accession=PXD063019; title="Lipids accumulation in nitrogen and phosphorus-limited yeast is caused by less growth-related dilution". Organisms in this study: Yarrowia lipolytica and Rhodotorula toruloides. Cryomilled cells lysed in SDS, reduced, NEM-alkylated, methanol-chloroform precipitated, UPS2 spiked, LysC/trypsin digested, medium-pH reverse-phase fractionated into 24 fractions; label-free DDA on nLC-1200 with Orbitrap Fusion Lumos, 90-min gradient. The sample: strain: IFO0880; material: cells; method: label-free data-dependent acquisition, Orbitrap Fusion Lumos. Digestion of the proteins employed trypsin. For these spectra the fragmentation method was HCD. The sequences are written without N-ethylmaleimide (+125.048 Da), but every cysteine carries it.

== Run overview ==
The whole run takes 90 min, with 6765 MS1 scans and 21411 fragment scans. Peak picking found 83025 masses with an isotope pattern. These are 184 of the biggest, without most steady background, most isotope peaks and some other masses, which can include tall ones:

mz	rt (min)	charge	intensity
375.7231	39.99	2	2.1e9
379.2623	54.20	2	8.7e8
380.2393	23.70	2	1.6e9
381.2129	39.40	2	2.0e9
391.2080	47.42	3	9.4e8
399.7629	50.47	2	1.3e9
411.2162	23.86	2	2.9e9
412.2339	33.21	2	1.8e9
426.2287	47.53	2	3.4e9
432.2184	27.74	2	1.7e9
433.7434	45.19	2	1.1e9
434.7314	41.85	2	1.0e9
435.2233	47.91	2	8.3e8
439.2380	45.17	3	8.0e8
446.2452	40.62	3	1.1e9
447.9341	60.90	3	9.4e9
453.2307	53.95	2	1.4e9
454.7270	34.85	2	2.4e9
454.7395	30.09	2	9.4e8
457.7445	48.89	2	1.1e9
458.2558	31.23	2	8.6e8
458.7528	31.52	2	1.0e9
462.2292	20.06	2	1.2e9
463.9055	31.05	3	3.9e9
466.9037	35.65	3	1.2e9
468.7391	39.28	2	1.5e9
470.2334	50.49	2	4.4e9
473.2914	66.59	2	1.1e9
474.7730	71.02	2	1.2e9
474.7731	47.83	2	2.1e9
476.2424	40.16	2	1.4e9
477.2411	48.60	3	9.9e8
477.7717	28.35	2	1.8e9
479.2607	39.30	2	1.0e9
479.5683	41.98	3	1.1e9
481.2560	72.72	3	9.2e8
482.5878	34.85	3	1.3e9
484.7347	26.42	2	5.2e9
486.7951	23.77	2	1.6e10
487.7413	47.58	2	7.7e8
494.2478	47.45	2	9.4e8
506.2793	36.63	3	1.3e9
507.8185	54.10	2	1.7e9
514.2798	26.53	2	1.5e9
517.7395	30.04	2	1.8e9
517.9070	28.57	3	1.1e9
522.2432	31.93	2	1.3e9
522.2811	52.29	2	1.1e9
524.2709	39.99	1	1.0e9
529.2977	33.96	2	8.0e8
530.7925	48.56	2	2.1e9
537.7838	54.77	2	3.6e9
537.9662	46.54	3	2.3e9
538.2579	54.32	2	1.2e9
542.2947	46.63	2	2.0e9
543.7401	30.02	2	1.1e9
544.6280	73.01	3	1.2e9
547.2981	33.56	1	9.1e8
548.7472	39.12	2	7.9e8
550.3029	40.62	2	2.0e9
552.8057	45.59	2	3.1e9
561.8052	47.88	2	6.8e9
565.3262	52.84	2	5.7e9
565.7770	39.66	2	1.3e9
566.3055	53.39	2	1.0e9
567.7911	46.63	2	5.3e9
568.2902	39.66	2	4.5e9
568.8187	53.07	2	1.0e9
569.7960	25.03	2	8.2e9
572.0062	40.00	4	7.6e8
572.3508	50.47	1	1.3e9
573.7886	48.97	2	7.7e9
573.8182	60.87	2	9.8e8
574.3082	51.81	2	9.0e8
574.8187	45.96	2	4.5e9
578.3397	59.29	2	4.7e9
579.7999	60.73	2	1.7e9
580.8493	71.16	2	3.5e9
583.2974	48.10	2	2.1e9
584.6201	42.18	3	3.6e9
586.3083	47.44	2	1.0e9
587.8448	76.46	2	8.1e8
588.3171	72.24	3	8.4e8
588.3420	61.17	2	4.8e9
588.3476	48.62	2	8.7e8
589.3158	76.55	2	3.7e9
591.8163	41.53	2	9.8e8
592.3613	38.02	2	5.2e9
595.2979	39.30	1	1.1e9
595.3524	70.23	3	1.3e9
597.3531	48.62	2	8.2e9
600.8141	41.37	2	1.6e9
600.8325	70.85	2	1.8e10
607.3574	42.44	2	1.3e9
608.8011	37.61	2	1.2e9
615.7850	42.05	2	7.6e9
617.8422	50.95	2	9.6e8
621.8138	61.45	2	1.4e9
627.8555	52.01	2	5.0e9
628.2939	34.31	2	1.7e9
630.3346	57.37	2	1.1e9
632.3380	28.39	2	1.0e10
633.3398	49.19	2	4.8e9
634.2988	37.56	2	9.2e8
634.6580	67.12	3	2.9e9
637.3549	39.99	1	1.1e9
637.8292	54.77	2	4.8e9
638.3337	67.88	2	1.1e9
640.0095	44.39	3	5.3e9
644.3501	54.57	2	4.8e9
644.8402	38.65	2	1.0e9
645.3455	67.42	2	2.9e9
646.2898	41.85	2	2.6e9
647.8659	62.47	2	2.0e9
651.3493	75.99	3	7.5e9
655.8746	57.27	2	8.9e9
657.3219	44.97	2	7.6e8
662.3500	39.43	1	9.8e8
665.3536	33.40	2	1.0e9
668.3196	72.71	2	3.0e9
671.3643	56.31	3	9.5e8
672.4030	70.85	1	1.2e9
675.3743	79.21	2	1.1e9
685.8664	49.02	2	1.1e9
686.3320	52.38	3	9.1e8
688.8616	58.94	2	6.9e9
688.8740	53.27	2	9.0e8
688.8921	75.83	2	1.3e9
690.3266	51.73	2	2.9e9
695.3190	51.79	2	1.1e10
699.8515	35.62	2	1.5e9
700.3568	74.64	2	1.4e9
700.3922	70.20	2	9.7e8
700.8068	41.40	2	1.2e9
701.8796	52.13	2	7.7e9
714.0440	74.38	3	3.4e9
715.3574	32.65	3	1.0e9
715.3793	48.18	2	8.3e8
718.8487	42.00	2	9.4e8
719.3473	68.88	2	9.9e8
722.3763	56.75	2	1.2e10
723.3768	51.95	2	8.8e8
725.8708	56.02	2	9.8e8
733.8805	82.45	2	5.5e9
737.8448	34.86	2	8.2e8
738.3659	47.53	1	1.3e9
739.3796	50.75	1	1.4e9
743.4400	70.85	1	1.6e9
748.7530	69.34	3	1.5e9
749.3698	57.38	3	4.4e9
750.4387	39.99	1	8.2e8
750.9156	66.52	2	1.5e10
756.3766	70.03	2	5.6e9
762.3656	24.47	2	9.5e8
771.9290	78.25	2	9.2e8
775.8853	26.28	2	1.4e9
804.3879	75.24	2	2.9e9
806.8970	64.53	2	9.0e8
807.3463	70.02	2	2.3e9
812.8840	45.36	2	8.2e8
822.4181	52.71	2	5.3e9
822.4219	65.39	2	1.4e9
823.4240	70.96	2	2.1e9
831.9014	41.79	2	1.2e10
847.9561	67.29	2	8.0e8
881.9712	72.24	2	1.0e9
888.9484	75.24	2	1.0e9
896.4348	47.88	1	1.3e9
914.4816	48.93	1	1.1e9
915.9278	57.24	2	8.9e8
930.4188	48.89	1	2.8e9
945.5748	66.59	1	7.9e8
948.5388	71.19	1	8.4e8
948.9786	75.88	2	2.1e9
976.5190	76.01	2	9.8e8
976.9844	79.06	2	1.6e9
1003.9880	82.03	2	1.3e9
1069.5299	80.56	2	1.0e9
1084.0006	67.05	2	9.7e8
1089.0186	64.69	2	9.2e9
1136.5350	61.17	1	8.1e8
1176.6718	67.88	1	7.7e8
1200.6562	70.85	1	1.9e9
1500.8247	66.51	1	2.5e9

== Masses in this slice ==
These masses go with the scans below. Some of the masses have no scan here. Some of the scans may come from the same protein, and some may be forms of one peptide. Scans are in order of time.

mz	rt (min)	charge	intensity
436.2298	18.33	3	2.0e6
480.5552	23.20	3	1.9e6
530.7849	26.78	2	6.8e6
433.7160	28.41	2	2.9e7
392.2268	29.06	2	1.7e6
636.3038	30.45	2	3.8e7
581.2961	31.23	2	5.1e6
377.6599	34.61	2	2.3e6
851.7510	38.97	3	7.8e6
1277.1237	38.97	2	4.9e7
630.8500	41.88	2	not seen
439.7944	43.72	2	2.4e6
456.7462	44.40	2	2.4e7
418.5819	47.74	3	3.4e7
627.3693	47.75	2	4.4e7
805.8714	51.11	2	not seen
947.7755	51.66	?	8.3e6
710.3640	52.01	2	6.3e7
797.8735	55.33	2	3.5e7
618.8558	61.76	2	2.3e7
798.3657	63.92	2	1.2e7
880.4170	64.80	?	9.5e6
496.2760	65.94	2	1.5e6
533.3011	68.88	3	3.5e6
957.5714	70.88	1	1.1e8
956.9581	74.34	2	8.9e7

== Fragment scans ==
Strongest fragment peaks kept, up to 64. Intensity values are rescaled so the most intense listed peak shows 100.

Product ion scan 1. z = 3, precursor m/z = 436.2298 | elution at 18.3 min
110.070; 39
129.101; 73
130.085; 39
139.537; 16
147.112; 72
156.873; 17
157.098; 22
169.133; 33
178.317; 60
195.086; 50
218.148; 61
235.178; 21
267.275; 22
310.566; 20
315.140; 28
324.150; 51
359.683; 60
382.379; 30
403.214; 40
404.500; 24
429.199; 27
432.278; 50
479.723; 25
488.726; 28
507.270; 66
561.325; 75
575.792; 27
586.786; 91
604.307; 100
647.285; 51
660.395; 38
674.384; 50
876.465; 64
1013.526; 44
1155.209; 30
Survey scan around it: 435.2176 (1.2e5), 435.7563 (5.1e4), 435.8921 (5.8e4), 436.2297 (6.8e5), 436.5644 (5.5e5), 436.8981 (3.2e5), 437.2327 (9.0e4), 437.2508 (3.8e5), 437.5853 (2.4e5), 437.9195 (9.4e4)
Ranking:
1) VGHHSEVETLAK (99%)
Peak assignments: 147.112 y1 +K, 218.148 y2 +A, 432.278 y4 +TL, 561.325 y5 +E, 660.395 y6 +V, 876.465 y8 +SE, 1013.526 y9 +H, 507.270 y9++, 575.792 y10++ +H, 604.307 y11++ +G, 157.098 b2 +VG, 647.285 b6, 324.150 b6++, 488.726 b9++ +VET, 130.085 y1-NH3, 315.140 b6-H2O++, 429.199 b8-H2O++, 479.723 b9-H2O++, 129.101 a2, 195.086 GH internal, 110.070 Imm-H

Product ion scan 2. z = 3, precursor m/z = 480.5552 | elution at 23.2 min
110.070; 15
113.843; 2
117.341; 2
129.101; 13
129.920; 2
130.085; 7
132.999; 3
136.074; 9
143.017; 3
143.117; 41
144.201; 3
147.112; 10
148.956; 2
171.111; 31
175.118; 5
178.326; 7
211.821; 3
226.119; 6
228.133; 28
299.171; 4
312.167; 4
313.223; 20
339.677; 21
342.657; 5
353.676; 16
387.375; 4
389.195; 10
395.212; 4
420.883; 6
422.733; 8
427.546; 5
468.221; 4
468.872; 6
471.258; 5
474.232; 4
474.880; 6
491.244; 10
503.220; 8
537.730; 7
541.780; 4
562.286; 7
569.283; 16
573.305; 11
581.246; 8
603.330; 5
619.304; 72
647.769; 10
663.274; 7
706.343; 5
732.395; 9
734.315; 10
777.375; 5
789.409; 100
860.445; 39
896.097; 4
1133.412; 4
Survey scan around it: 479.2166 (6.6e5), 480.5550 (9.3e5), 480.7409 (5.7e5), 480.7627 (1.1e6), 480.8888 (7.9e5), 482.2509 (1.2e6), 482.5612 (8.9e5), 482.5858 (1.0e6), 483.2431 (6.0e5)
Ranking:
1) RIACHACSSNK (85%)
Peak assignments: 147.112 y1 +K, 663.274 y5, 734.315 y6 +A, 569.283 b4, 706.343 b5 +H, 353.676 b5++, 777.375 b6 +A, 389.195 b6++, 503.220 b7++ +C, 129.101 y1-H2O, 130.085 y1-NH3, 537.730 b8-H2O++, 581.246 b9-H2O++, 474.880 precursor-NH3+++, 110.070 Imm-H

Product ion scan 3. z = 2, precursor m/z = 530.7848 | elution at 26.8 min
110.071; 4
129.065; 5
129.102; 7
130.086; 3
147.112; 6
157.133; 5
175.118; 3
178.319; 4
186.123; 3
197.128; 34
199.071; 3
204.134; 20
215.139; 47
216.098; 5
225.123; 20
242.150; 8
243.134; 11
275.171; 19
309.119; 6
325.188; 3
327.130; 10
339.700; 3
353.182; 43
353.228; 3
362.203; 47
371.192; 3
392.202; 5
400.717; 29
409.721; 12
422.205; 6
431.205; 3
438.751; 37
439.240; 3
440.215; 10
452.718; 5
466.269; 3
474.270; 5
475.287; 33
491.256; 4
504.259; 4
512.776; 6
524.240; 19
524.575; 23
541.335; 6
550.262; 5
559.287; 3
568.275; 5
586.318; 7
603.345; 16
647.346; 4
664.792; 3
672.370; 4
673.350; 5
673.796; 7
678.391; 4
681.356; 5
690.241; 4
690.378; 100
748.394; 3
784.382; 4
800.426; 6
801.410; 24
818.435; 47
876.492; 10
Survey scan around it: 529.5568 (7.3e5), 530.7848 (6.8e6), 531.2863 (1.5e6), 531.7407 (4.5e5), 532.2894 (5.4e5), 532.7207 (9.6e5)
Ranking:
1) ELQSQLSAGK (99%)
Peak assignments: 147.112 y1 +K, 204.134 y2 +G, 275.171 y3 +A, 362.203 y4 +S, 475.287 y5 +L, 603.345 y6 +Q, 690.378 y7 +S, 818.435 y8 +Q, 409.721 y8++, 243.134 b2 +EL, 371.192 b3 +Q, 129.102 y1-H2O, 130.086 y1-NH3, 186.123 y2-H2O, 586.318 y6-NH3, 672.370 y7-H2O, 673.350 y7-NH3, 800.426 y8-H2O, 801.410 y8-NH3, 400.717 y8-H2O++, 225.123 b2-H2O, 353.182 b3-H2O, 440.215 b4-H2O, 568.275 b5-H2O, 681.356 b6-H2O, 215.139 a2, 129.065 AG internal, 216.098 QS internal, 242.150 LQ internal

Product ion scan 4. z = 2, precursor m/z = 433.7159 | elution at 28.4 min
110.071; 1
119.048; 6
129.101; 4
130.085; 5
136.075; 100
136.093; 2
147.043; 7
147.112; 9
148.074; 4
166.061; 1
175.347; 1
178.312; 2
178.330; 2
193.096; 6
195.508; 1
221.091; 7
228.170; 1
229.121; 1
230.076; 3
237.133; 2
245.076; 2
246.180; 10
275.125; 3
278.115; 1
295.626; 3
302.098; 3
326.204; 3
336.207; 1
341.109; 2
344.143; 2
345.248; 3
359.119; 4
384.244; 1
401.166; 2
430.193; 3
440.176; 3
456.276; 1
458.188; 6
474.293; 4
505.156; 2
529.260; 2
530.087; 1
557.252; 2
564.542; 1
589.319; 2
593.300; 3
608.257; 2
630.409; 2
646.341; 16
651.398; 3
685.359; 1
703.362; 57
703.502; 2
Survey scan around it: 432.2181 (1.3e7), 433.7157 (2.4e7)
Ranking:
1) DENVVYK (40%)
Peak assignments: 147.112 y1 +K, 245.076 b2 +DE, 359.119 b3 +N, 458.188 b4 +V, 557.252 b5 +V, 129.101 y1-H2O, 130.085 y1-NH3, 341.109 b3-H2O, 440.176 b4-H2O, 430.193 a4, 529.260 a5, 136.075 Imm-Y

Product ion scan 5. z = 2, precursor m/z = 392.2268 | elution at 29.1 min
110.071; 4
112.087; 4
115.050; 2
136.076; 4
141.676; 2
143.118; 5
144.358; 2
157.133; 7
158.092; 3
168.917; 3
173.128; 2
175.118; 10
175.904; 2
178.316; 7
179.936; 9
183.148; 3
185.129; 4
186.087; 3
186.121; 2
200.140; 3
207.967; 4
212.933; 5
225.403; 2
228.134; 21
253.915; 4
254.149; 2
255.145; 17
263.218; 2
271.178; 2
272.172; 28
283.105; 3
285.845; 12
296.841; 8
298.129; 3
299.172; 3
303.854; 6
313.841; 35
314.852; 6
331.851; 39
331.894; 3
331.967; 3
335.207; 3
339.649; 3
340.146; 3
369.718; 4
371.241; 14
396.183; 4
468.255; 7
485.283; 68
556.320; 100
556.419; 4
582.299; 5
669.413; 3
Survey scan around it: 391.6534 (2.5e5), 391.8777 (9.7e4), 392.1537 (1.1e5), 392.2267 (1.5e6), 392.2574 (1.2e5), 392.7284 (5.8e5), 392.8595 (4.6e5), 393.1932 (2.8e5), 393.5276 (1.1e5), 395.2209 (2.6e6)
Ranking:
1) GGLANVPR (99%)
Peak assignments: 175.118 y1 +R, 272.172 y2 +P, 371.241 y3 +V, 485.283 y4 +N, 556.320 y5 +A, 669.413 y6 +L, 335.207 y6++, 115.050 b2 +GG, 228.134 b3 +L, 299.172 b4 +A, 158.092 y1-NH3, 255.145 y2-NH3, 468.255 y4-NH3, 396.183 b5-NH3, 200.140 a3, 271.178 a4, 157.133 LA-CO internal, 185.129 LA internal, 186.087 AN internal, 112.087 Imm-R-NH3

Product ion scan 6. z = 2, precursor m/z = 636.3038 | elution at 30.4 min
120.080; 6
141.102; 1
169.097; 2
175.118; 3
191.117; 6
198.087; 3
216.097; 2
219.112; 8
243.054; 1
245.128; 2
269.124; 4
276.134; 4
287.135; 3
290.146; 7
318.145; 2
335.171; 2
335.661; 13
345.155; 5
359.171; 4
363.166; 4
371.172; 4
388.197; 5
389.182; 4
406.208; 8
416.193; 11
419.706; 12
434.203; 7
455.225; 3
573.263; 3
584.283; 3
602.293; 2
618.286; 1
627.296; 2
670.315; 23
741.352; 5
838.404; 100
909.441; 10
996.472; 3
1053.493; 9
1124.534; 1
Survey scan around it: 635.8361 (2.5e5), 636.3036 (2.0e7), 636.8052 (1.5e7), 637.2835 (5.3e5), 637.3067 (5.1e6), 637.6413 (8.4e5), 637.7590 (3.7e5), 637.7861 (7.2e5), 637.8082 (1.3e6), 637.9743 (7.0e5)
Ranking:
1) FAGSAPAPPADDR (99%)
Peak assignments: 175.118 y1 +R, 290.146 y2 +D, 573.263 y5 +PAD, 670.315 y6 +P, 335.661 y6++, 741.352 y7 +A, 838.404 y8 +P, 419.706 y8++, 909.441 y9 +A, 455.225 y9++, 996.472 y10 +S, 1053.493 y11 +G, 1124.534 y12 +A, 219.112 b2 +FA, 276.134 b3 +G, 363.166 b4 +S, 434.203 b5 +A, 602.293 b7 +PA, 345.155 b4-H2O, 416.193 b5-H2O, 584.283 b7-H2O, 191.117 a2, 335.171 a4, 406.208 a5, 627.296 precursor-H2O++, 141.102 AP-CO internal, 169.097 AP internal, 198.087 AGS-H2O internal, 216.097 AGS internal, 287.135 AGSA internal, 120.080 Imm-F

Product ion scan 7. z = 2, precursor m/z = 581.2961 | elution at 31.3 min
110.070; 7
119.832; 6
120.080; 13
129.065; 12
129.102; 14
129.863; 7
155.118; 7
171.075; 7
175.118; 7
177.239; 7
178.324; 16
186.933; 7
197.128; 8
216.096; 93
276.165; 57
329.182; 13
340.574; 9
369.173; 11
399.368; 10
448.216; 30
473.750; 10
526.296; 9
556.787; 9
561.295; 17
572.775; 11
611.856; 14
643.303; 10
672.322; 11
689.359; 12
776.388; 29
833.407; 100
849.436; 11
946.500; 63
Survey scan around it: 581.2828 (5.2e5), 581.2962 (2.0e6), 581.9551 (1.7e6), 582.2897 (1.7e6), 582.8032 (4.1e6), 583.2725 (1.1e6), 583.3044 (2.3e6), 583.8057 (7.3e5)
Ranking:
1) TNLGSQIGDTR (99%)
Peak assignments: 175.118 y1 +R, 276.165 y2 +T, 448.216 y4 +GD, 561.295 y5 +I, 689.359 y6 +Q, 776.388 y7 +S, 833.407 y8 +G, 946.500 y9 +L, 473.750 y9++, 216.096 b2 +TN, 329.182 b3 +L, 672.322 y6-NH3, 369.173 b4-NH3, 572.775 precursor-NH3++

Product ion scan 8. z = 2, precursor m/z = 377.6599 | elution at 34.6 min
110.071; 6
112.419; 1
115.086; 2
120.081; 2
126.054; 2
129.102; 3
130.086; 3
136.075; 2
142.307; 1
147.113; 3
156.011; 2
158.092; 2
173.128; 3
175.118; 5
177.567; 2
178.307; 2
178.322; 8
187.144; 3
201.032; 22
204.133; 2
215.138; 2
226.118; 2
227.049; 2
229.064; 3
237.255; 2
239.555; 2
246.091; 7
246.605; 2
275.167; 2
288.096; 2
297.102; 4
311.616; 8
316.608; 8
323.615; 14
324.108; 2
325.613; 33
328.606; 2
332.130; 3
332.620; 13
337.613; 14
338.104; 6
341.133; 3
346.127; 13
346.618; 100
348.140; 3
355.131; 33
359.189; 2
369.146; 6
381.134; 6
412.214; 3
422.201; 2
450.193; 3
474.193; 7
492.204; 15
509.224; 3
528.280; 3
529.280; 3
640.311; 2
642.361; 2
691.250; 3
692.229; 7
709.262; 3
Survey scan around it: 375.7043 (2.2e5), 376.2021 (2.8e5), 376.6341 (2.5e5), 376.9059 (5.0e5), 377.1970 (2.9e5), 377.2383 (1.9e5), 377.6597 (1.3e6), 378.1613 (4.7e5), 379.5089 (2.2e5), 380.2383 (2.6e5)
Ranking: none found

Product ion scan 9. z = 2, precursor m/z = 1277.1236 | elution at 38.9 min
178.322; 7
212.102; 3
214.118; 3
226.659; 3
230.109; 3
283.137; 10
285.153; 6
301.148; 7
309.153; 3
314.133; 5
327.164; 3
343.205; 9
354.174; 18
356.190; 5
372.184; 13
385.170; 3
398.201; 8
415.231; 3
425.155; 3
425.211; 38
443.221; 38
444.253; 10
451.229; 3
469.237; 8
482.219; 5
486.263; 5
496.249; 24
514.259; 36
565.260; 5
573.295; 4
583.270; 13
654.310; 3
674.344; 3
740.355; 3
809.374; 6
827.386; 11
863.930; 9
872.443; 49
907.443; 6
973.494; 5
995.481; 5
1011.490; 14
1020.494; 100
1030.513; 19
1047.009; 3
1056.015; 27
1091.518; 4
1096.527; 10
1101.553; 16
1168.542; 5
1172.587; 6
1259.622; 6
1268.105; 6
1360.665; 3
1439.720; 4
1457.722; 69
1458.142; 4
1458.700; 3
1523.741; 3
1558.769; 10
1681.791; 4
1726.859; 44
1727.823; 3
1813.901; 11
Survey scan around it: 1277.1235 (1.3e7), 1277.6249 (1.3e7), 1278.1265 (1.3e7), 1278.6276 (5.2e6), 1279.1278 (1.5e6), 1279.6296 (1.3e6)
Ranking:
1) AAASAAAPESPATPTSAAGTPTTETPAR (99%)
Peak assignments: 343.205 y3 +PAR, 444.253 y4 +T, 573.295 y5 +E, 674.344 y6 +T, 872.443 y8 +PT, 973.494 y9 +T, 1030.513 y10 +G, 1101.553 y11 +A, 1172.587 y12 +A, 1259.622 y13 +S, 1360.665 y14 +T, 1457.722 y15 +P, 1558.769 y16 +T, 1726.859 y18 +PA, 863.930 y18++, 1813.901 y19 +S, 907.443 y19++, 1020.494 y21++ +PE, 1056.015 y22++ +A, 1091.518 y23++ +A, 214.118 b3 +AAA, 301.148 b4 +S, 372.184 b5 +A, 443.221 b6 +A, 514.259 b7 +A, 740.355 b9 +PE, 827.386 b10 +S, 995.481 b12 +PA, 1096.527 b13 +T, 1523.741 b18, 1681.791 b20 +GT, 1439.720 y15-H2O, 1011.490 y21-H2O++, 1047.009 y22-H2O++, 283.137 b4-H2O, 354.174 b5-H2O, 425.211 b6-H2O, 496.249 b7-H2O, 809.374 b10-H2O, 415.231 a6, 486.263 a7, 1268.105 precursor-H2O++, 314.133 PES internal, 327.164 AGTP internal, 385.170 APES internal, 482.219 PESPA internal, 583.270 PESPAT internal

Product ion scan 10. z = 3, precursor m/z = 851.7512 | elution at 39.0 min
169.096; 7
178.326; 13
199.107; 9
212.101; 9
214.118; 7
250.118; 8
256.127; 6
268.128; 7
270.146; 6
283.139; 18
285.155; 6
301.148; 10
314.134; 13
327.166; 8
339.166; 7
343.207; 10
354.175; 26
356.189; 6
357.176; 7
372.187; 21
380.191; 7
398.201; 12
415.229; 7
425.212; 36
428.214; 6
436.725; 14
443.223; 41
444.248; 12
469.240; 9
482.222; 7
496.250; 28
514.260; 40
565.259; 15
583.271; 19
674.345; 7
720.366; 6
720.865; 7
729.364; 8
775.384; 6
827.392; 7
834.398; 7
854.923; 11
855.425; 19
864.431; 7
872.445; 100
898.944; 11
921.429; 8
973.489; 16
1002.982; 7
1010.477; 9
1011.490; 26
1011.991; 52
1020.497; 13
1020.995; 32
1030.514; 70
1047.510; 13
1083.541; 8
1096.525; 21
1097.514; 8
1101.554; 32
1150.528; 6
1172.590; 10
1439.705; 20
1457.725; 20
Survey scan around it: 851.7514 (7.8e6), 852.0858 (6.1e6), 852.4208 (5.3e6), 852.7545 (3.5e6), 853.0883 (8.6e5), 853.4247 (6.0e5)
The same neutral mass as scan 9, at another charge and at about the same time. Shared peaks include that scan's y6, y8, y9, y10, y11, y12, y15 and y21++.
Ranking:
1) AAASAAAPESPATPTSAAGTPTTETPAR (99%)
Peak assignments: 343.207 y3 +PAR, 674.345 y6 +TET, 775.384 y7 +T, 872.445 y8 +P, 436.725 y8++, 973.489 y9 +T, 1030.514 y10 +G, 1101.554 y11 +A, 1172.590 y12 +A, 1457.725 y15 +PTS, 729.364 y15++, 1020.497 y21++, 214.118 b3 +AAA, 301.148 b4 +S, 372.187 b5 +A, 443.223 b6 +A, 514.260 b7 +A, 827.392 b10 +PES, 1096.525 b13 +PAT, 855.425 y8-NH3, 428.214 y8-NH3++, 1083.541 y11-H2O, 1439.705 y15-H2O, 720.366 y15-H2O++, 854.923 y18-H2O++, 898.944 y19-NH3++, 1011.490 y21-H2O++, 1011.991 y21-NH3++, 1047.510 y22-NH3++, 283.139 b4-H2O, 354.175 b5-H2O, 425.212 b6-H2O, 496.250 b7-H2O, 415.229 a6, 169.096 AP internal, 199.107 TP internal, 256.127 SPA internal, 270.146 PAT internal, 314.134 PES internal, 327.166 AGTP internal, 357.176 SPAT internal, 482.222 PESPA internal, 583.271 PESPAT internal, 720.865 y15-H2O++ M+1

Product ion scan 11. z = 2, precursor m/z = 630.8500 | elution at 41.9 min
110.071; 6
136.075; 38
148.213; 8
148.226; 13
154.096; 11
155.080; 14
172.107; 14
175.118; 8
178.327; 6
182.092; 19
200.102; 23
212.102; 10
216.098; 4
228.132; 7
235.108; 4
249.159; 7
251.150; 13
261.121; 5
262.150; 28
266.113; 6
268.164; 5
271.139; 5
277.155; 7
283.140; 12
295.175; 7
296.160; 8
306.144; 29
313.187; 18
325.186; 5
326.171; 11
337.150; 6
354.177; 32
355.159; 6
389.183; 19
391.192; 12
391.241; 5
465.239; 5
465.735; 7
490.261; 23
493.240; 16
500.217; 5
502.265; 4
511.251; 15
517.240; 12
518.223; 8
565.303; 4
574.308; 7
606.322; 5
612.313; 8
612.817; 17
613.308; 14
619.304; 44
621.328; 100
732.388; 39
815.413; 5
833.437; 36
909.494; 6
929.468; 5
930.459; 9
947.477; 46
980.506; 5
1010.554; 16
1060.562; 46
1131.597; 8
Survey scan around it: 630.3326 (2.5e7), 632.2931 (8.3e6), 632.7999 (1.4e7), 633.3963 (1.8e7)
Ranking:
1) KALNTLEVESR selected as M+1 (99%)
Peak assignments: 175.118 y1 +R, 262.150 y2 +S, 391.192 y3 +E, 490.261 y4 +V, 619.304 y5 +E, 732.388 y6 +L, 833.437 y7 +T, 947.477 y8 +N, 1060.562 y9 +L, 1131.597 y10 +A, 929.468 y8-H2O, 930.459 y8-NH3, 465.239 y8-H2O++

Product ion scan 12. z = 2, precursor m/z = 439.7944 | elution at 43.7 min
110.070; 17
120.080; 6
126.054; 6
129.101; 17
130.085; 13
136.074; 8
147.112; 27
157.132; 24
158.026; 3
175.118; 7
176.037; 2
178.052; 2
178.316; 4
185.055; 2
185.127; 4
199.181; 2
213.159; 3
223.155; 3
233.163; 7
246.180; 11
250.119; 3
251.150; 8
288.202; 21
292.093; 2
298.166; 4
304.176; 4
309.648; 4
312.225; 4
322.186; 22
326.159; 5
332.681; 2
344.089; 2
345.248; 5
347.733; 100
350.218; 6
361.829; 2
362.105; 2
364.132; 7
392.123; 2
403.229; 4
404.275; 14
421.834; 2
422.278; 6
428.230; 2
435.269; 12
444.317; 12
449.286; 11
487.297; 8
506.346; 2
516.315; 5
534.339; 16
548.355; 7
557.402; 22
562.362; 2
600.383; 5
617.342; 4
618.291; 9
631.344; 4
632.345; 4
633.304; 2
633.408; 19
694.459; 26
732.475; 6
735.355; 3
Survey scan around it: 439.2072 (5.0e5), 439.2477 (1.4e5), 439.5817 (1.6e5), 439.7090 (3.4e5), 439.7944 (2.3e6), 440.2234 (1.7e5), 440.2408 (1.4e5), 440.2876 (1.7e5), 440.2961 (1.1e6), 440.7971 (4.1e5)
Ranking:
1) ALHLVVVK (99%)
Peak assignments: 147.112 y1 +K, 246.180 y2 +V, 345.248 y3 +V, 444.317 y4 +V, 557.402 y5 +L, 694.459 y6 +H, 347.733 y6++, 404.275 y7++ +L, 185.127 b2 +AL, 322.186 b3 +H, 435.269 b4 +L, 534.339 b5 +V, 633.408 b6 +V, 732.475 b7 +V, 129.101 y1-H2O, 130.085 y1-NH3, 304.176 b3-H2O, 157.132 a2, 506.346 a5, 213.159 LV internal, 223.155 LH-CO internal, 251.150 LH internal, 312.225 LVV internal, 350.218 HLV internal, 449.286 HLVV internal, 110.070 Imm-H

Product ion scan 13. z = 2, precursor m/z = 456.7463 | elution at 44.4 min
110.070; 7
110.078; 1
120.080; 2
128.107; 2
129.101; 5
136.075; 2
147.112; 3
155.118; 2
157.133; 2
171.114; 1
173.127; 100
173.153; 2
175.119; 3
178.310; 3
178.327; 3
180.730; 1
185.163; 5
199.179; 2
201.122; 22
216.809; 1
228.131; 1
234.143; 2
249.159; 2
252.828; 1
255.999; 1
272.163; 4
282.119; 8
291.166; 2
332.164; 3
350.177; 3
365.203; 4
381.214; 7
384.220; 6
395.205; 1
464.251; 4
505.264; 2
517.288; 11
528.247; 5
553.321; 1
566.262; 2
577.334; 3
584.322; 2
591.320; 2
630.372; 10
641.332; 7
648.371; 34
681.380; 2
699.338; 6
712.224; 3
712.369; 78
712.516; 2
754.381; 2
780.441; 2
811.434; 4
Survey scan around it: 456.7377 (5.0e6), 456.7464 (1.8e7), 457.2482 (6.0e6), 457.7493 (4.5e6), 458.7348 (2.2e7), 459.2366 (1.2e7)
Ranking:
1) TVALM[Oxidation]FSK (99%)
Peak assignments: 147.112 y1 +K, 234.143 y2 +S, 381.214 y3 +F, 528.247 y4 +M[Oxidation], 641.332 y5 +L, 712.369 y6 +A, 811.434 y7 +V, 201.122 b2 +TV, 272.163 b3 +A, 129.101 y1-H2O, 464.251 y4-CH4SO, 577.334 y5-CH4SO, 648.371 y6-CH4SO, 173.127 a2, 171.114 VA internal, 332.164 ALM[Oxidation] internal, 120.080 Imm-F

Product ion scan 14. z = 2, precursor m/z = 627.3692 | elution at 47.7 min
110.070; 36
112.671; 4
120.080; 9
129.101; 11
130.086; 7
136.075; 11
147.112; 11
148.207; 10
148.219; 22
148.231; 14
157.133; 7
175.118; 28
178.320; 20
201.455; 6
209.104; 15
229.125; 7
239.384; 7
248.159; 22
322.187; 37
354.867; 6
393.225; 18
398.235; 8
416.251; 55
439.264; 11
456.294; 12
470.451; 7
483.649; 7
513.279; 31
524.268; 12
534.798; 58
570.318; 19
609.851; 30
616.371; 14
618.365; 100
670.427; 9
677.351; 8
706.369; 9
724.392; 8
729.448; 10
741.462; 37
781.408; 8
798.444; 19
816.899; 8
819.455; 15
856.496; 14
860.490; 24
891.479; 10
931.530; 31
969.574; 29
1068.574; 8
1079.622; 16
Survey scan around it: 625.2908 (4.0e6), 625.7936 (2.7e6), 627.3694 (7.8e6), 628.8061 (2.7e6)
Ranking:
1) QRLDATIPLAR (99%)
Peak assignments: 175.118 y1 +R, 456.294 y4 +PLA, 670.427 y6 +TI, 741.462 y7 +A, 856.496 y8 +D, 969.574 y9 +L, 513.279 b4, 798.444 b7 +ATI, 1079.622 b10 +PLA, 439.264 y4-NH3, 618.365 precursor-H2O++
Probable co-eluting peptide: LAHAMLSIPATK [z=2] - 147.112 y1, 248.159 y2, 322.187 b3, 393.225 b4, 416.251 y4, 524.268 b5, 616.371 y6, 729.448 y7, 860.490 y8, 931.530 y9

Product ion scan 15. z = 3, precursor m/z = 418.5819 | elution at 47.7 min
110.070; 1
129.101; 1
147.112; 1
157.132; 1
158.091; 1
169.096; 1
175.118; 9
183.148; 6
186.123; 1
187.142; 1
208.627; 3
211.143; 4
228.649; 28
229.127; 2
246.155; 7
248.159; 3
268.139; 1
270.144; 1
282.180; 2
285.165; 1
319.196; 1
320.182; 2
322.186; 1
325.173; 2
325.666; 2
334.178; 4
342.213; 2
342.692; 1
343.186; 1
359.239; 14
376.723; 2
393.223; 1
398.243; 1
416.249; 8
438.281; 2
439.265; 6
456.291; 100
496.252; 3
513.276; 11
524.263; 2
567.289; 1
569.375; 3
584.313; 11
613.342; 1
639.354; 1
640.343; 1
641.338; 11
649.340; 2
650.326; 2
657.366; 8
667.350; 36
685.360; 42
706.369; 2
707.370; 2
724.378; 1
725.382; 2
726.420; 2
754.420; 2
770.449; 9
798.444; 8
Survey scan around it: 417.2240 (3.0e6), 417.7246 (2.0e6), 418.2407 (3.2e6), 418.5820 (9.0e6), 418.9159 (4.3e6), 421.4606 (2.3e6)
Same neutral mass as scan 14, in a different charge state and at about the same time. The peaks in common include scan 14's b4, b7, y1 and y4.
Ranking:
1) QRLDATIPLAR (99%)
Peak assignments: 175.118 y1 +R, 246.155 y2 +A, 359.239 y3 +L, 456.291 y4 +P, 228.649 y4++, 569.375 y5 +I, 285.165 b2 +QR, 513.276 b4 +LD, 584.313 b5 +A, 685.360 b6 +T, 343.186 b6++, 798.444 b7 +I, 158.091 y1-NH3, 229.127 y2-NH3, 342.213 y3-NH3, 438.281 y4-H2O, 439.265 y4-NH3, 268.139 b2-NH3, 496.252 b4-NH3, 567.289 b5-NH3, 667.350 b6-H2O, 334.178 b6-H2O++, 657.366 a6, 770.449 a7, 183.148 IP-CO internal, 211.143 IP internal, 282.180 PLA internal
Probable co-eluting peptide: LAHAMLSIPATK [z=3] - 147.112 y1, 248.159 y2, 319.196 y3, 322.186 b3, 393.223 b4, 416.249 y4, 524.263 b5, 724.378 b7

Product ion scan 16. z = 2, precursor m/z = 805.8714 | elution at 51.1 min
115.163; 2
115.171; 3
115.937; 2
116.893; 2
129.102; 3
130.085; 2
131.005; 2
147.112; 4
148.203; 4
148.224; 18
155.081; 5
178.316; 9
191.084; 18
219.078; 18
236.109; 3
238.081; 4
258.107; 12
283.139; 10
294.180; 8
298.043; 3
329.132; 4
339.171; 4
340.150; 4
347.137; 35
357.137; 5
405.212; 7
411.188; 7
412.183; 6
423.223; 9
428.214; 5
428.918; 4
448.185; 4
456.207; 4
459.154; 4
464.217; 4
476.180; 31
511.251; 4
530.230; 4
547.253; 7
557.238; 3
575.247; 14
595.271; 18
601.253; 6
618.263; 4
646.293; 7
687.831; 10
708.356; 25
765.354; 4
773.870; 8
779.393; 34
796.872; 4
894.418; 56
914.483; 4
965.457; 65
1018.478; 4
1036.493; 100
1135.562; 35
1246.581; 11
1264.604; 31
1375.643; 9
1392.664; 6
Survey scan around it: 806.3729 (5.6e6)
Ranking:
1) M[Oxidation]AQEVAADALGDEFK (99%)
Peak assignments: 147.112 y1 +K, 294.180 y2 +F, 423.223 y3 +E, 595.271 y5 +GD, 708.356 y6 +L, 779.393 y7 +A, 894.418 y8 +D, 965.457 y9 +A, 1036.493 y10 +A, 1135.562 y11 +V, 1264.604 y12 +E, 1392.664 y13 +Q, 219.078 b2 +M[Oxidation]A, 347.137 b3 +Q, 476.180 b4 +E, 575.247 b5 +V, 129.102 y1-H2O, 130.085 y1-NH3, 405.212 y3-H2O, 1018.478 y10-H2O, 1375.643 y13-NH3, 687.831 y13-H2O++, 155.081 b2-CH4SO, 283.139 b3-CH4SO, 412.183 b4-CH4SO, 459.154 b4-NH3, 511.251 b5-CH4SO, 557.238 b5-H2O, 191.084 a2, 448.185 a4, 547.253 a5, 773.870 precursor-CH4SO++, 796.872 precursor-H2O++, 258.107 QE internal, 428.214 AQEV internal

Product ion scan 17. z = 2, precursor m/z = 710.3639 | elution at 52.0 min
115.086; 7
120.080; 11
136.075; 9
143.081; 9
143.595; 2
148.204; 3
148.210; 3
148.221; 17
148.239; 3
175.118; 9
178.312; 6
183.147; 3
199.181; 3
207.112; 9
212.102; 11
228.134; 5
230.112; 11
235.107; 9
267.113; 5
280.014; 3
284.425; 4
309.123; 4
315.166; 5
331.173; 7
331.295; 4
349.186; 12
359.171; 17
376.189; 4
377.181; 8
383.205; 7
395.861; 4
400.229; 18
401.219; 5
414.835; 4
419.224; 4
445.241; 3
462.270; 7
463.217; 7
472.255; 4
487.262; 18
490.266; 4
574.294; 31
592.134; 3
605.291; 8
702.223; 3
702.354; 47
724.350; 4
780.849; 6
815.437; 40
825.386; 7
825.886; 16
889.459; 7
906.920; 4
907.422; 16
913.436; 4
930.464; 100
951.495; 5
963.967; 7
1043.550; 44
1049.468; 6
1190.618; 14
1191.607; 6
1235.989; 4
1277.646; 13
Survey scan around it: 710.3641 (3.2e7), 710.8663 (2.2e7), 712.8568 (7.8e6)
Ranking:
1) AASFIDIQSSPQR (99%)
Peak assignments: 175.118 y1 +R, 400.229 y3 +PQ, 487.262 y4 +S, 574.294 y5 +S, 702.354 y6 +Q, 815.437 y7 +I, 930.464 y8 +D, 1043.550 y9 +I, 1190.618 y10 +F, 1277.646 y11 +S, 143.081 b2 +AA, 230.112 b3 +S, 377.181 b4 +F, 490.266 b5 +I, 605.291 b6 +D, 383.205 y3-NH3, 913.436 y8-NH3, 212.102 b3-H2O, 359.171 b4-H2O, 472.255 b5-H2O, 115.086 a2, 349.186 a4, 462.270 a5, 207.112 SF-CO internal, 235.107 SF internal, 376.189 FID internal, 463.217 SFID internal, 120.080 Imm-F

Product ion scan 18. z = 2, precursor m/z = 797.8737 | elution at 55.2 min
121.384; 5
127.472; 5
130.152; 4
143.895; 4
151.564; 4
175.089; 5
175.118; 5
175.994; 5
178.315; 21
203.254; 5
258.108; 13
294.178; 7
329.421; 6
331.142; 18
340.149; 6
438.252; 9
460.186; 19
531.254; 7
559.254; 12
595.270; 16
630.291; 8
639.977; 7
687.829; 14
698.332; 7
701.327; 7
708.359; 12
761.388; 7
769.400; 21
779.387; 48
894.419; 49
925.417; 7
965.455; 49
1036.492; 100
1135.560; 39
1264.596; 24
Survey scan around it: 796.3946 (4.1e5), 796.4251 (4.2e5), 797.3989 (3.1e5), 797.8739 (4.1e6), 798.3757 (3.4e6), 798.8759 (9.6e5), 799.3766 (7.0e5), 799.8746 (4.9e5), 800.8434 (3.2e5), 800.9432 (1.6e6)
Relative to scan 16, this peptide measures about 16.00 Da lighter. Shared peaks include that scan's y5, y6, y7, y8, y9, y10, y11 and y12. Moved by the same mass: scan 16's b3 to 331.142, b4 to 460.186, b5 to 559.254.
Ranking:
1) MAQEVAADALGDEFK (99%)
Peak assignments: 294.178 y2 +FK, 595.270 y5 +GDE, 708.359 y6 +L, 779.387 y7 +A, 894.419 y8 +D, 965.455 y9 +A, 1036.492 y10 +A, 1135.560 y11 +V, 1264.596 y12 +E, 331.142 b3 +MAQ, 460.186 b4 +E, 559.254 b5 +V, 630.291 b6 +A, 701.327 b7 +A, 761.388 y7-H2O, 687.829 y13-H2O++, 175.089 a2, 531.254 a5, 258.108 QE internal

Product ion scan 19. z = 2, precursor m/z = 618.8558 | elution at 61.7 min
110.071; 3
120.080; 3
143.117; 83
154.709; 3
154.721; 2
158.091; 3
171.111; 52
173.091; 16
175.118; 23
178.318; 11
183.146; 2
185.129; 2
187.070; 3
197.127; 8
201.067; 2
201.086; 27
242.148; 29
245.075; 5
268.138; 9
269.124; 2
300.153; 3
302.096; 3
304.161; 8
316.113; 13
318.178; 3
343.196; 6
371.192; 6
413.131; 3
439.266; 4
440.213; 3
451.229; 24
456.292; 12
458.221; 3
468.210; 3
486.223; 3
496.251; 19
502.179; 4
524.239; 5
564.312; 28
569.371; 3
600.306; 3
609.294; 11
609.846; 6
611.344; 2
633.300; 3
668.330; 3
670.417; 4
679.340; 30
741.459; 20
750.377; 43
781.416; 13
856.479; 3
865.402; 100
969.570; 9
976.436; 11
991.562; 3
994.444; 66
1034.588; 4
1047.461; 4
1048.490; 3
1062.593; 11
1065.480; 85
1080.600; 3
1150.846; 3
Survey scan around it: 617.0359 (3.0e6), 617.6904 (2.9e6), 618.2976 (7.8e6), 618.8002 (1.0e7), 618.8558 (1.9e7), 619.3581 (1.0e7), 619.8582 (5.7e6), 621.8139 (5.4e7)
Against scan 14, this peptide measures about 17.03 Da lighter. The peaks in common include that scan's y1, y4, y6, y7, y8 and y9. Moved by the same mass: scan 14's b4 to 496.251, b7 to 781.416, b10 to 1062.593.
Ranking:
1) [Gln->pyro-Glu]-QRLDATIPLAR (99%)
Peak assignments: 175.118 y1 +R, 456.292 y4 +PLA, 569.371 y5 +I, 670.417 y6 +T, 741.459 y7 +A, 856.479 y8 +D, 969.570 y9 +L, 268.138 b2 +[Gln->pyro-Glu]-QR, 496.251 b4 +LD, 668.330 b6 +AT, 781.416 b7 +I, 991.562 b9 +PL, 1062.593 b10 +A, 158.091 y1-NH3, 439.266 y4-NH3, 1034.588 a10, 609.846 precursor-H2O++
Probable co-eluting peptide: GLAEDADLFER [z=2] - 171.111 b2, 242.148 b3, 304.161 y2, 371.192 b4, 451.229 y3, 564.312 y4, 679.340 y5, 750.377 y6, 865.402 y7, 994.444 y8, 1065.480 y9

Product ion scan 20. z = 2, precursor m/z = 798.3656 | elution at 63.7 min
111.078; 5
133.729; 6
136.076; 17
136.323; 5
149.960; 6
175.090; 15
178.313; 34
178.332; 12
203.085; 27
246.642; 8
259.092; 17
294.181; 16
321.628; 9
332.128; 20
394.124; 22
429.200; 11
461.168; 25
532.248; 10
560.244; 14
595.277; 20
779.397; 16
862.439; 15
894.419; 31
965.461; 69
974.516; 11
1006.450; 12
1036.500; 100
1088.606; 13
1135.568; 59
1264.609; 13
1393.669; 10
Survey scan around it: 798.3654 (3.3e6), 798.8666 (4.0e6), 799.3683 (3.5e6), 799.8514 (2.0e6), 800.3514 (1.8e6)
Compared with scan 18, the neutral mass is about 0.98 Da heavier. Shared peaks include scan 18's y2, y5, y7, y8, y9, y10, y11 and y12. Moved by the same mass: scan 18's b3 to 332.128, b4 to 461.168, b5 to 560.244.
Ranking:
1) MAQ[Deamidated]EVAADALGDEFK (99%)
Peak assignments: 294.181 y2 +FK, 595.277 y5 +GDE, 779.397 y7 +AL, 894.419 y8 +D, 965.461 y9 +A, 1036.500 y10 +A, 1135.568 y11 +V, 1264.609 y12 +E, 1393.669 y13 +Q[Deamidated], 203.085 b2 +MA, 332.128 b3 +Q[Deamidated], 461.168 b4 +E, 560.244 b5 +V, 175.090 a2, 532.248 a5, 259.092 Q[Deamidated]E internal, 429.200 AQ[Deamidated]EV internal

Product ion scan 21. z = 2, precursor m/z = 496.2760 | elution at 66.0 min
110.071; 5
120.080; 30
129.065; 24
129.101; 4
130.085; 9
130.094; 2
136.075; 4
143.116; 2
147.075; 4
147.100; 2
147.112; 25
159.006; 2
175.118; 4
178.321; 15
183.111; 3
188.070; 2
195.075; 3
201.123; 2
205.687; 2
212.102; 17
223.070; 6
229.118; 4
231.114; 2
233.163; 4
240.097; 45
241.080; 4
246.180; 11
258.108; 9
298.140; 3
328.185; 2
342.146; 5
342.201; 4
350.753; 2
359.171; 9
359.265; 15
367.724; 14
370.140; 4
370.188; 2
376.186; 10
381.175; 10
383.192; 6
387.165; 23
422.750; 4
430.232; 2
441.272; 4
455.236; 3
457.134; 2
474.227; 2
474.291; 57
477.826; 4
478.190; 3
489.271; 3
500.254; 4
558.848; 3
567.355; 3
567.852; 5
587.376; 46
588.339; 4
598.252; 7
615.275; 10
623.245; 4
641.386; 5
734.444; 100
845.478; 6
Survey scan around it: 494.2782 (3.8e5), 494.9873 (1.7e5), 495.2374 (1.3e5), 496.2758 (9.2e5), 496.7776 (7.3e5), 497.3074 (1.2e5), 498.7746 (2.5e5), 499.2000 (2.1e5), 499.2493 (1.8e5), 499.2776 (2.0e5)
Ranking:
1) EQFLDLVK (99%)
Peak assignments: 147.112 y1 +K, 246.180 y2 +V, 359.265 y3 +L, 474.291 y4 +D, 587.376 y5 +L, 734.444 y6 +F, 367.724 y6++, 258.108 b2 +EQ, 129.101 y1-H2O, 130.085 y1-NH3, 845.478 y7-NH3, 422.750 y7-H2O++, 240.097 b2-H2O, 241.080 b2-NH3, 387.165 b3-H2O, 500.254 b4-H2O, 615.275 b5-H2O, 201.123 LD-CO internal, 229.118 LD internal, 328.185 DLV internal, 342.201 LDL internal, 376.186 FLD internal, 441.272 LDLV internal, 489.271 FLDL internal, 120.080 Imm-F

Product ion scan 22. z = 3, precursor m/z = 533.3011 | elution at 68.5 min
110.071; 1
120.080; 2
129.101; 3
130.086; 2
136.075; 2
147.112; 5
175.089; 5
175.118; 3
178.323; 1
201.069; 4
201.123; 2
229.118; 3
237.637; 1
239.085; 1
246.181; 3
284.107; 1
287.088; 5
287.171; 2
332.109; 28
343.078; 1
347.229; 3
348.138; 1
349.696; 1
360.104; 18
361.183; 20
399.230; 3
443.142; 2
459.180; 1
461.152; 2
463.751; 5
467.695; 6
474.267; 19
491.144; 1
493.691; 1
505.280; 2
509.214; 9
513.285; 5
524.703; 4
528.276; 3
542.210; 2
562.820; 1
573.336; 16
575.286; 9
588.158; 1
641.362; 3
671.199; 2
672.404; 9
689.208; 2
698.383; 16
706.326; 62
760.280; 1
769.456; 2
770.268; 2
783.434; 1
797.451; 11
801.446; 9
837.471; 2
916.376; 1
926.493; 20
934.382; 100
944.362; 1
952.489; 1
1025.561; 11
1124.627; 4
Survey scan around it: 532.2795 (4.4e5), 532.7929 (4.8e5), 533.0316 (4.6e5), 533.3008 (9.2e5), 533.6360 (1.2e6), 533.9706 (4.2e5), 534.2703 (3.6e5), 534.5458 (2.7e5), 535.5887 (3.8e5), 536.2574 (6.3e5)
Ranking:
1) RLEELGVEVVLGER (99%)
Peak assignments: 175.118 y1 +R, 361.183 y3 +GE, 474.267 y4 +L, 237.637 y4++, 573.336 y5 +V, 287.171 y5++, 672.404 y6 +V, 801.446 y7 +E, 399.230 b3 +RLE, 528.276 b4 +E, 641.362 b5 +L, 698.383 b6 +G, 349.696 b6++, 797.451 b7 +V, 926.493 b8 +E, 463.751 b8++, 1025.561 b9 +V, 513.285 b9++, 1124.627 b10 +V, 562.820 b10++, 783.434 y7-H2O, 769.456 a7

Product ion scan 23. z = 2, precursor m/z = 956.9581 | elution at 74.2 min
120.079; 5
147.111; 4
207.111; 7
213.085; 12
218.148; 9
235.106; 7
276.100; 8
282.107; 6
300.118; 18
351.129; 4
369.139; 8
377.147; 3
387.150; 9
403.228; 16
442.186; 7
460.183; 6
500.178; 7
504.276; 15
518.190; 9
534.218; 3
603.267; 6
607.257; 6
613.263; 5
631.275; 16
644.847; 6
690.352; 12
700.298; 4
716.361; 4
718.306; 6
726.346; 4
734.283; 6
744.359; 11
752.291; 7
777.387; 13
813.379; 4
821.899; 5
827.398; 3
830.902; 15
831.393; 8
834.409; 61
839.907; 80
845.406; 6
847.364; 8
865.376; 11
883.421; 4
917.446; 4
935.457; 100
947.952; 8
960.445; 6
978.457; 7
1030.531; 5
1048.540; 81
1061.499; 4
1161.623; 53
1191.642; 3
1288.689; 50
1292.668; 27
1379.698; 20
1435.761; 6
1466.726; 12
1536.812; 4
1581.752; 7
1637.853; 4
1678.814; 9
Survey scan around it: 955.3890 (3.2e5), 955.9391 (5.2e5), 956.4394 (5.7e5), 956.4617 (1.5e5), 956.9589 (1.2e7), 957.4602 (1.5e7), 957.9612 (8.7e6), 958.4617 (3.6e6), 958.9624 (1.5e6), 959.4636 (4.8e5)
Ranking:
1) FSPDSSMLLTGSWTGQAK (99%)
Peak assignments: 147.111 y1 +K, 218.148 y2 +A, 403.228 y4 +GQ, 504.276 y5 +T, 690.352 y6 +W, 777.387 y7 +S, 834.409 y8 +G, 935.457 y9 +T, 1048.540 y10 +L, 1161.623 y11 +L, 1292.668 y12 +M, 1379.698 y13 +S, 1466.726 y14 +S, 1581.752 y15 +D, 1678.814 y16 +P, 839.907 y16++, 883.421 y17++ +S, 235.106 b2 +FS, 534.218 b5 +PDS, 752.291 b7 +SM, 865.376 b8 +L, 978.457 b9 +L, 917.446 y9-H2O, 1030.531 y10-H2O, 830.902 y16-H2O++, 831.393 y16-NH3++, 734.283 b7-H2O, 847.364 b8-H2O, 960.445 b9-H2O, 1061.499 b10-H2O, 207.111 a2, 947.952 precursor-H2O++, 213.085 PD internal, 282.107 SPD-H2O internal, 300.118 SPD internal, 387.150 SPDS internal, 518.190 PDSSM internal, 631.275 PDSSML internal, 120.079 Imm-F
Probable co-eluting peptide: M[Oxidation]QTTFPPFATSAVSGLNK [z=2] - 276.100 b2, 377.147 b3, 1288.689 y13, 1435.761 y14, 1536.812 y15, 1637.853 y16

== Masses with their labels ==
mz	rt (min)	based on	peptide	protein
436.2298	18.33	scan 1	VGHHSEVETLAK	ornithine carbamoyltransferase (A0A2T0AE55)
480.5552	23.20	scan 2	RIACHACSSNK	BY PROTMAP: gi|472585211|gb|EMS22777.1| C6 transcription factor [Rhodosporidium toruloides NP11] gi|647400022|emb|CDR45106.1| RHTO0S10e05072g1_1 [Rhodosporidium toruloides] (A0A0K3CFR6)
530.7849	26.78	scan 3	ELQSQLSAGK	Uncharacterized protein (A0A2T0AAD6)
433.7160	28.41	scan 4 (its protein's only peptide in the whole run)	DENVVYK (only a guess)	Ran-binding protein 9 (A0A371CCB0), if the peptide is right (rests on one peptide)
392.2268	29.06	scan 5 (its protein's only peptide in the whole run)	GGLANVPR	C2H2-type domain-containing protein (A0A2T0AJA1) (rests on one peptide)
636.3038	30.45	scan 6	FAGSAPAPPADDR	WW domain-containing protein (A0A2T0AE31)
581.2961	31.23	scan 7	TNLGSQIGDTR	U4/U6 snRNP-specific spliceosomal protein (A0A2S9ZX13)
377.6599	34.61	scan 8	no label	-
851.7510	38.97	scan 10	AAASAAAPESPATPTSAAGTPTTETPAR	WW domain-containing protein (A0A2T0AE31)
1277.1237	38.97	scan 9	AAASAAAPESPATPTSAAGTPTTETPAR	WW domain-containing protein (A0A2T0AE31)
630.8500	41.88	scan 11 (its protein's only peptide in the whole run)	KALNTLEVESR selected as M+1	Cytochrome P450 (A0A511K9A8) (rests on one peptide)
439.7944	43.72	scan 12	ALHLVVVK	40S ribosomal protein S6 (A0A061BFS2)
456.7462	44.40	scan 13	TVALM[Oxidation]FSK	ornithine carbamoyltransferase (A0A2T0AE55)
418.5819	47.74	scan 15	QRLDATIPLAR	U4/U6 snRNP-specific spliceosomal protein (A0A2S9ZX13)
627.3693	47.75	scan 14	QRLDATIPLAR	U4/U6 snRNP-specific spliceosomal protein (A0A2S9ZX13)
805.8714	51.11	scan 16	M[Oxidation]AQEVAADALGDEFK	40S ribosomal protein S6 (A0A061BFS2)
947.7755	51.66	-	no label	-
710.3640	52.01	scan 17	AASFIDIQSSPQR	BY PROTMAP: gi|472585211|gb|EMS22777.1| C6 transcription factor [Rhodosporidium toruloides NP11] gi|647400022|emb|CDR45106.1| RHTO0S10e05072g1_1 [Rhodosporidium toruloides] (A0A0K3CFR6)
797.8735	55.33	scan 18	MAQEVAADALGDEFK	40S ribosomal protein S6 (A0A061BFS2)
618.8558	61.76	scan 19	[Gln->pyro-Glu]-QRLDATIPLAR	U4/U6 snRNP-specific spliceosomal protein (A0A2S9ZX13)
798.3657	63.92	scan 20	MAQ[Deamidated]EVAADALGDEFK	40S ribosomal protein S6 (A0A061BFS2)
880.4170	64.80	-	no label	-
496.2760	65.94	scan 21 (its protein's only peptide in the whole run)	EQFLDLVK	Guanylate kinase (A0A0K3CQM3) (rests on one peptide)
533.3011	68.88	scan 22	RLEELGVEVVLGER	FAD/NAD(P)-binding domain-containing protein (A0A2T0A1M3)
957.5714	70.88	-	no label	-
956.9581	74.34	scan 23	FSPDSSMLLTGSWTGQAK	U4/U6 snRNP-specific spliceosomal protein (A0A2S9ZX13)

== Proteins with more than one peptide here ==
- Scans 1 and 13: 2 peptides of ornithine carbamoyltransferase (AAT19DRAFT_13302, A0A2T0AE55). These scans cover residues 106-113 and 167-178 of its 383 residues.
- Scans 2 and 17: 2 peptides of BY PROTMAP: gi|472585211|gb|EMS22777.1| C6 transcription factor [Rhodosporidium toruloides NP11] gi|647400022|emb|CDR45106.1| RHTO0S10e05072g1_1 [Rhodosporidium toruloides] (FGENESH: predicted gene_6.195, A0A0K3CFR6). These scans cover residues 14-24 and 379-391 of its 994 residues.
- Scans 6, 9 and 10: 2 peptides of WW domain-containing protein (AAT19DRAFT_13293, A0A2T0AE31). These scans cover residues 348-375 and 425-437 of its 959 residues.
- Scans 7, 14, 15, 19 and 23: 3 peptides of U4/U6 snRNP-specific spliceosomal protein (AAT19DRAFT_11524, A0A2S9ZX13). These scans cover residues 144-154, 170-180 and 187-204 of its 532 residues.
- Scans 12, 16, 18 and 20: 2 peptides of 40S ribosomal protein S6 (RHTO0S_20e01816g, A0A061BFS2). These scans cover residues 32-46 and 108-115 of its 238 residues.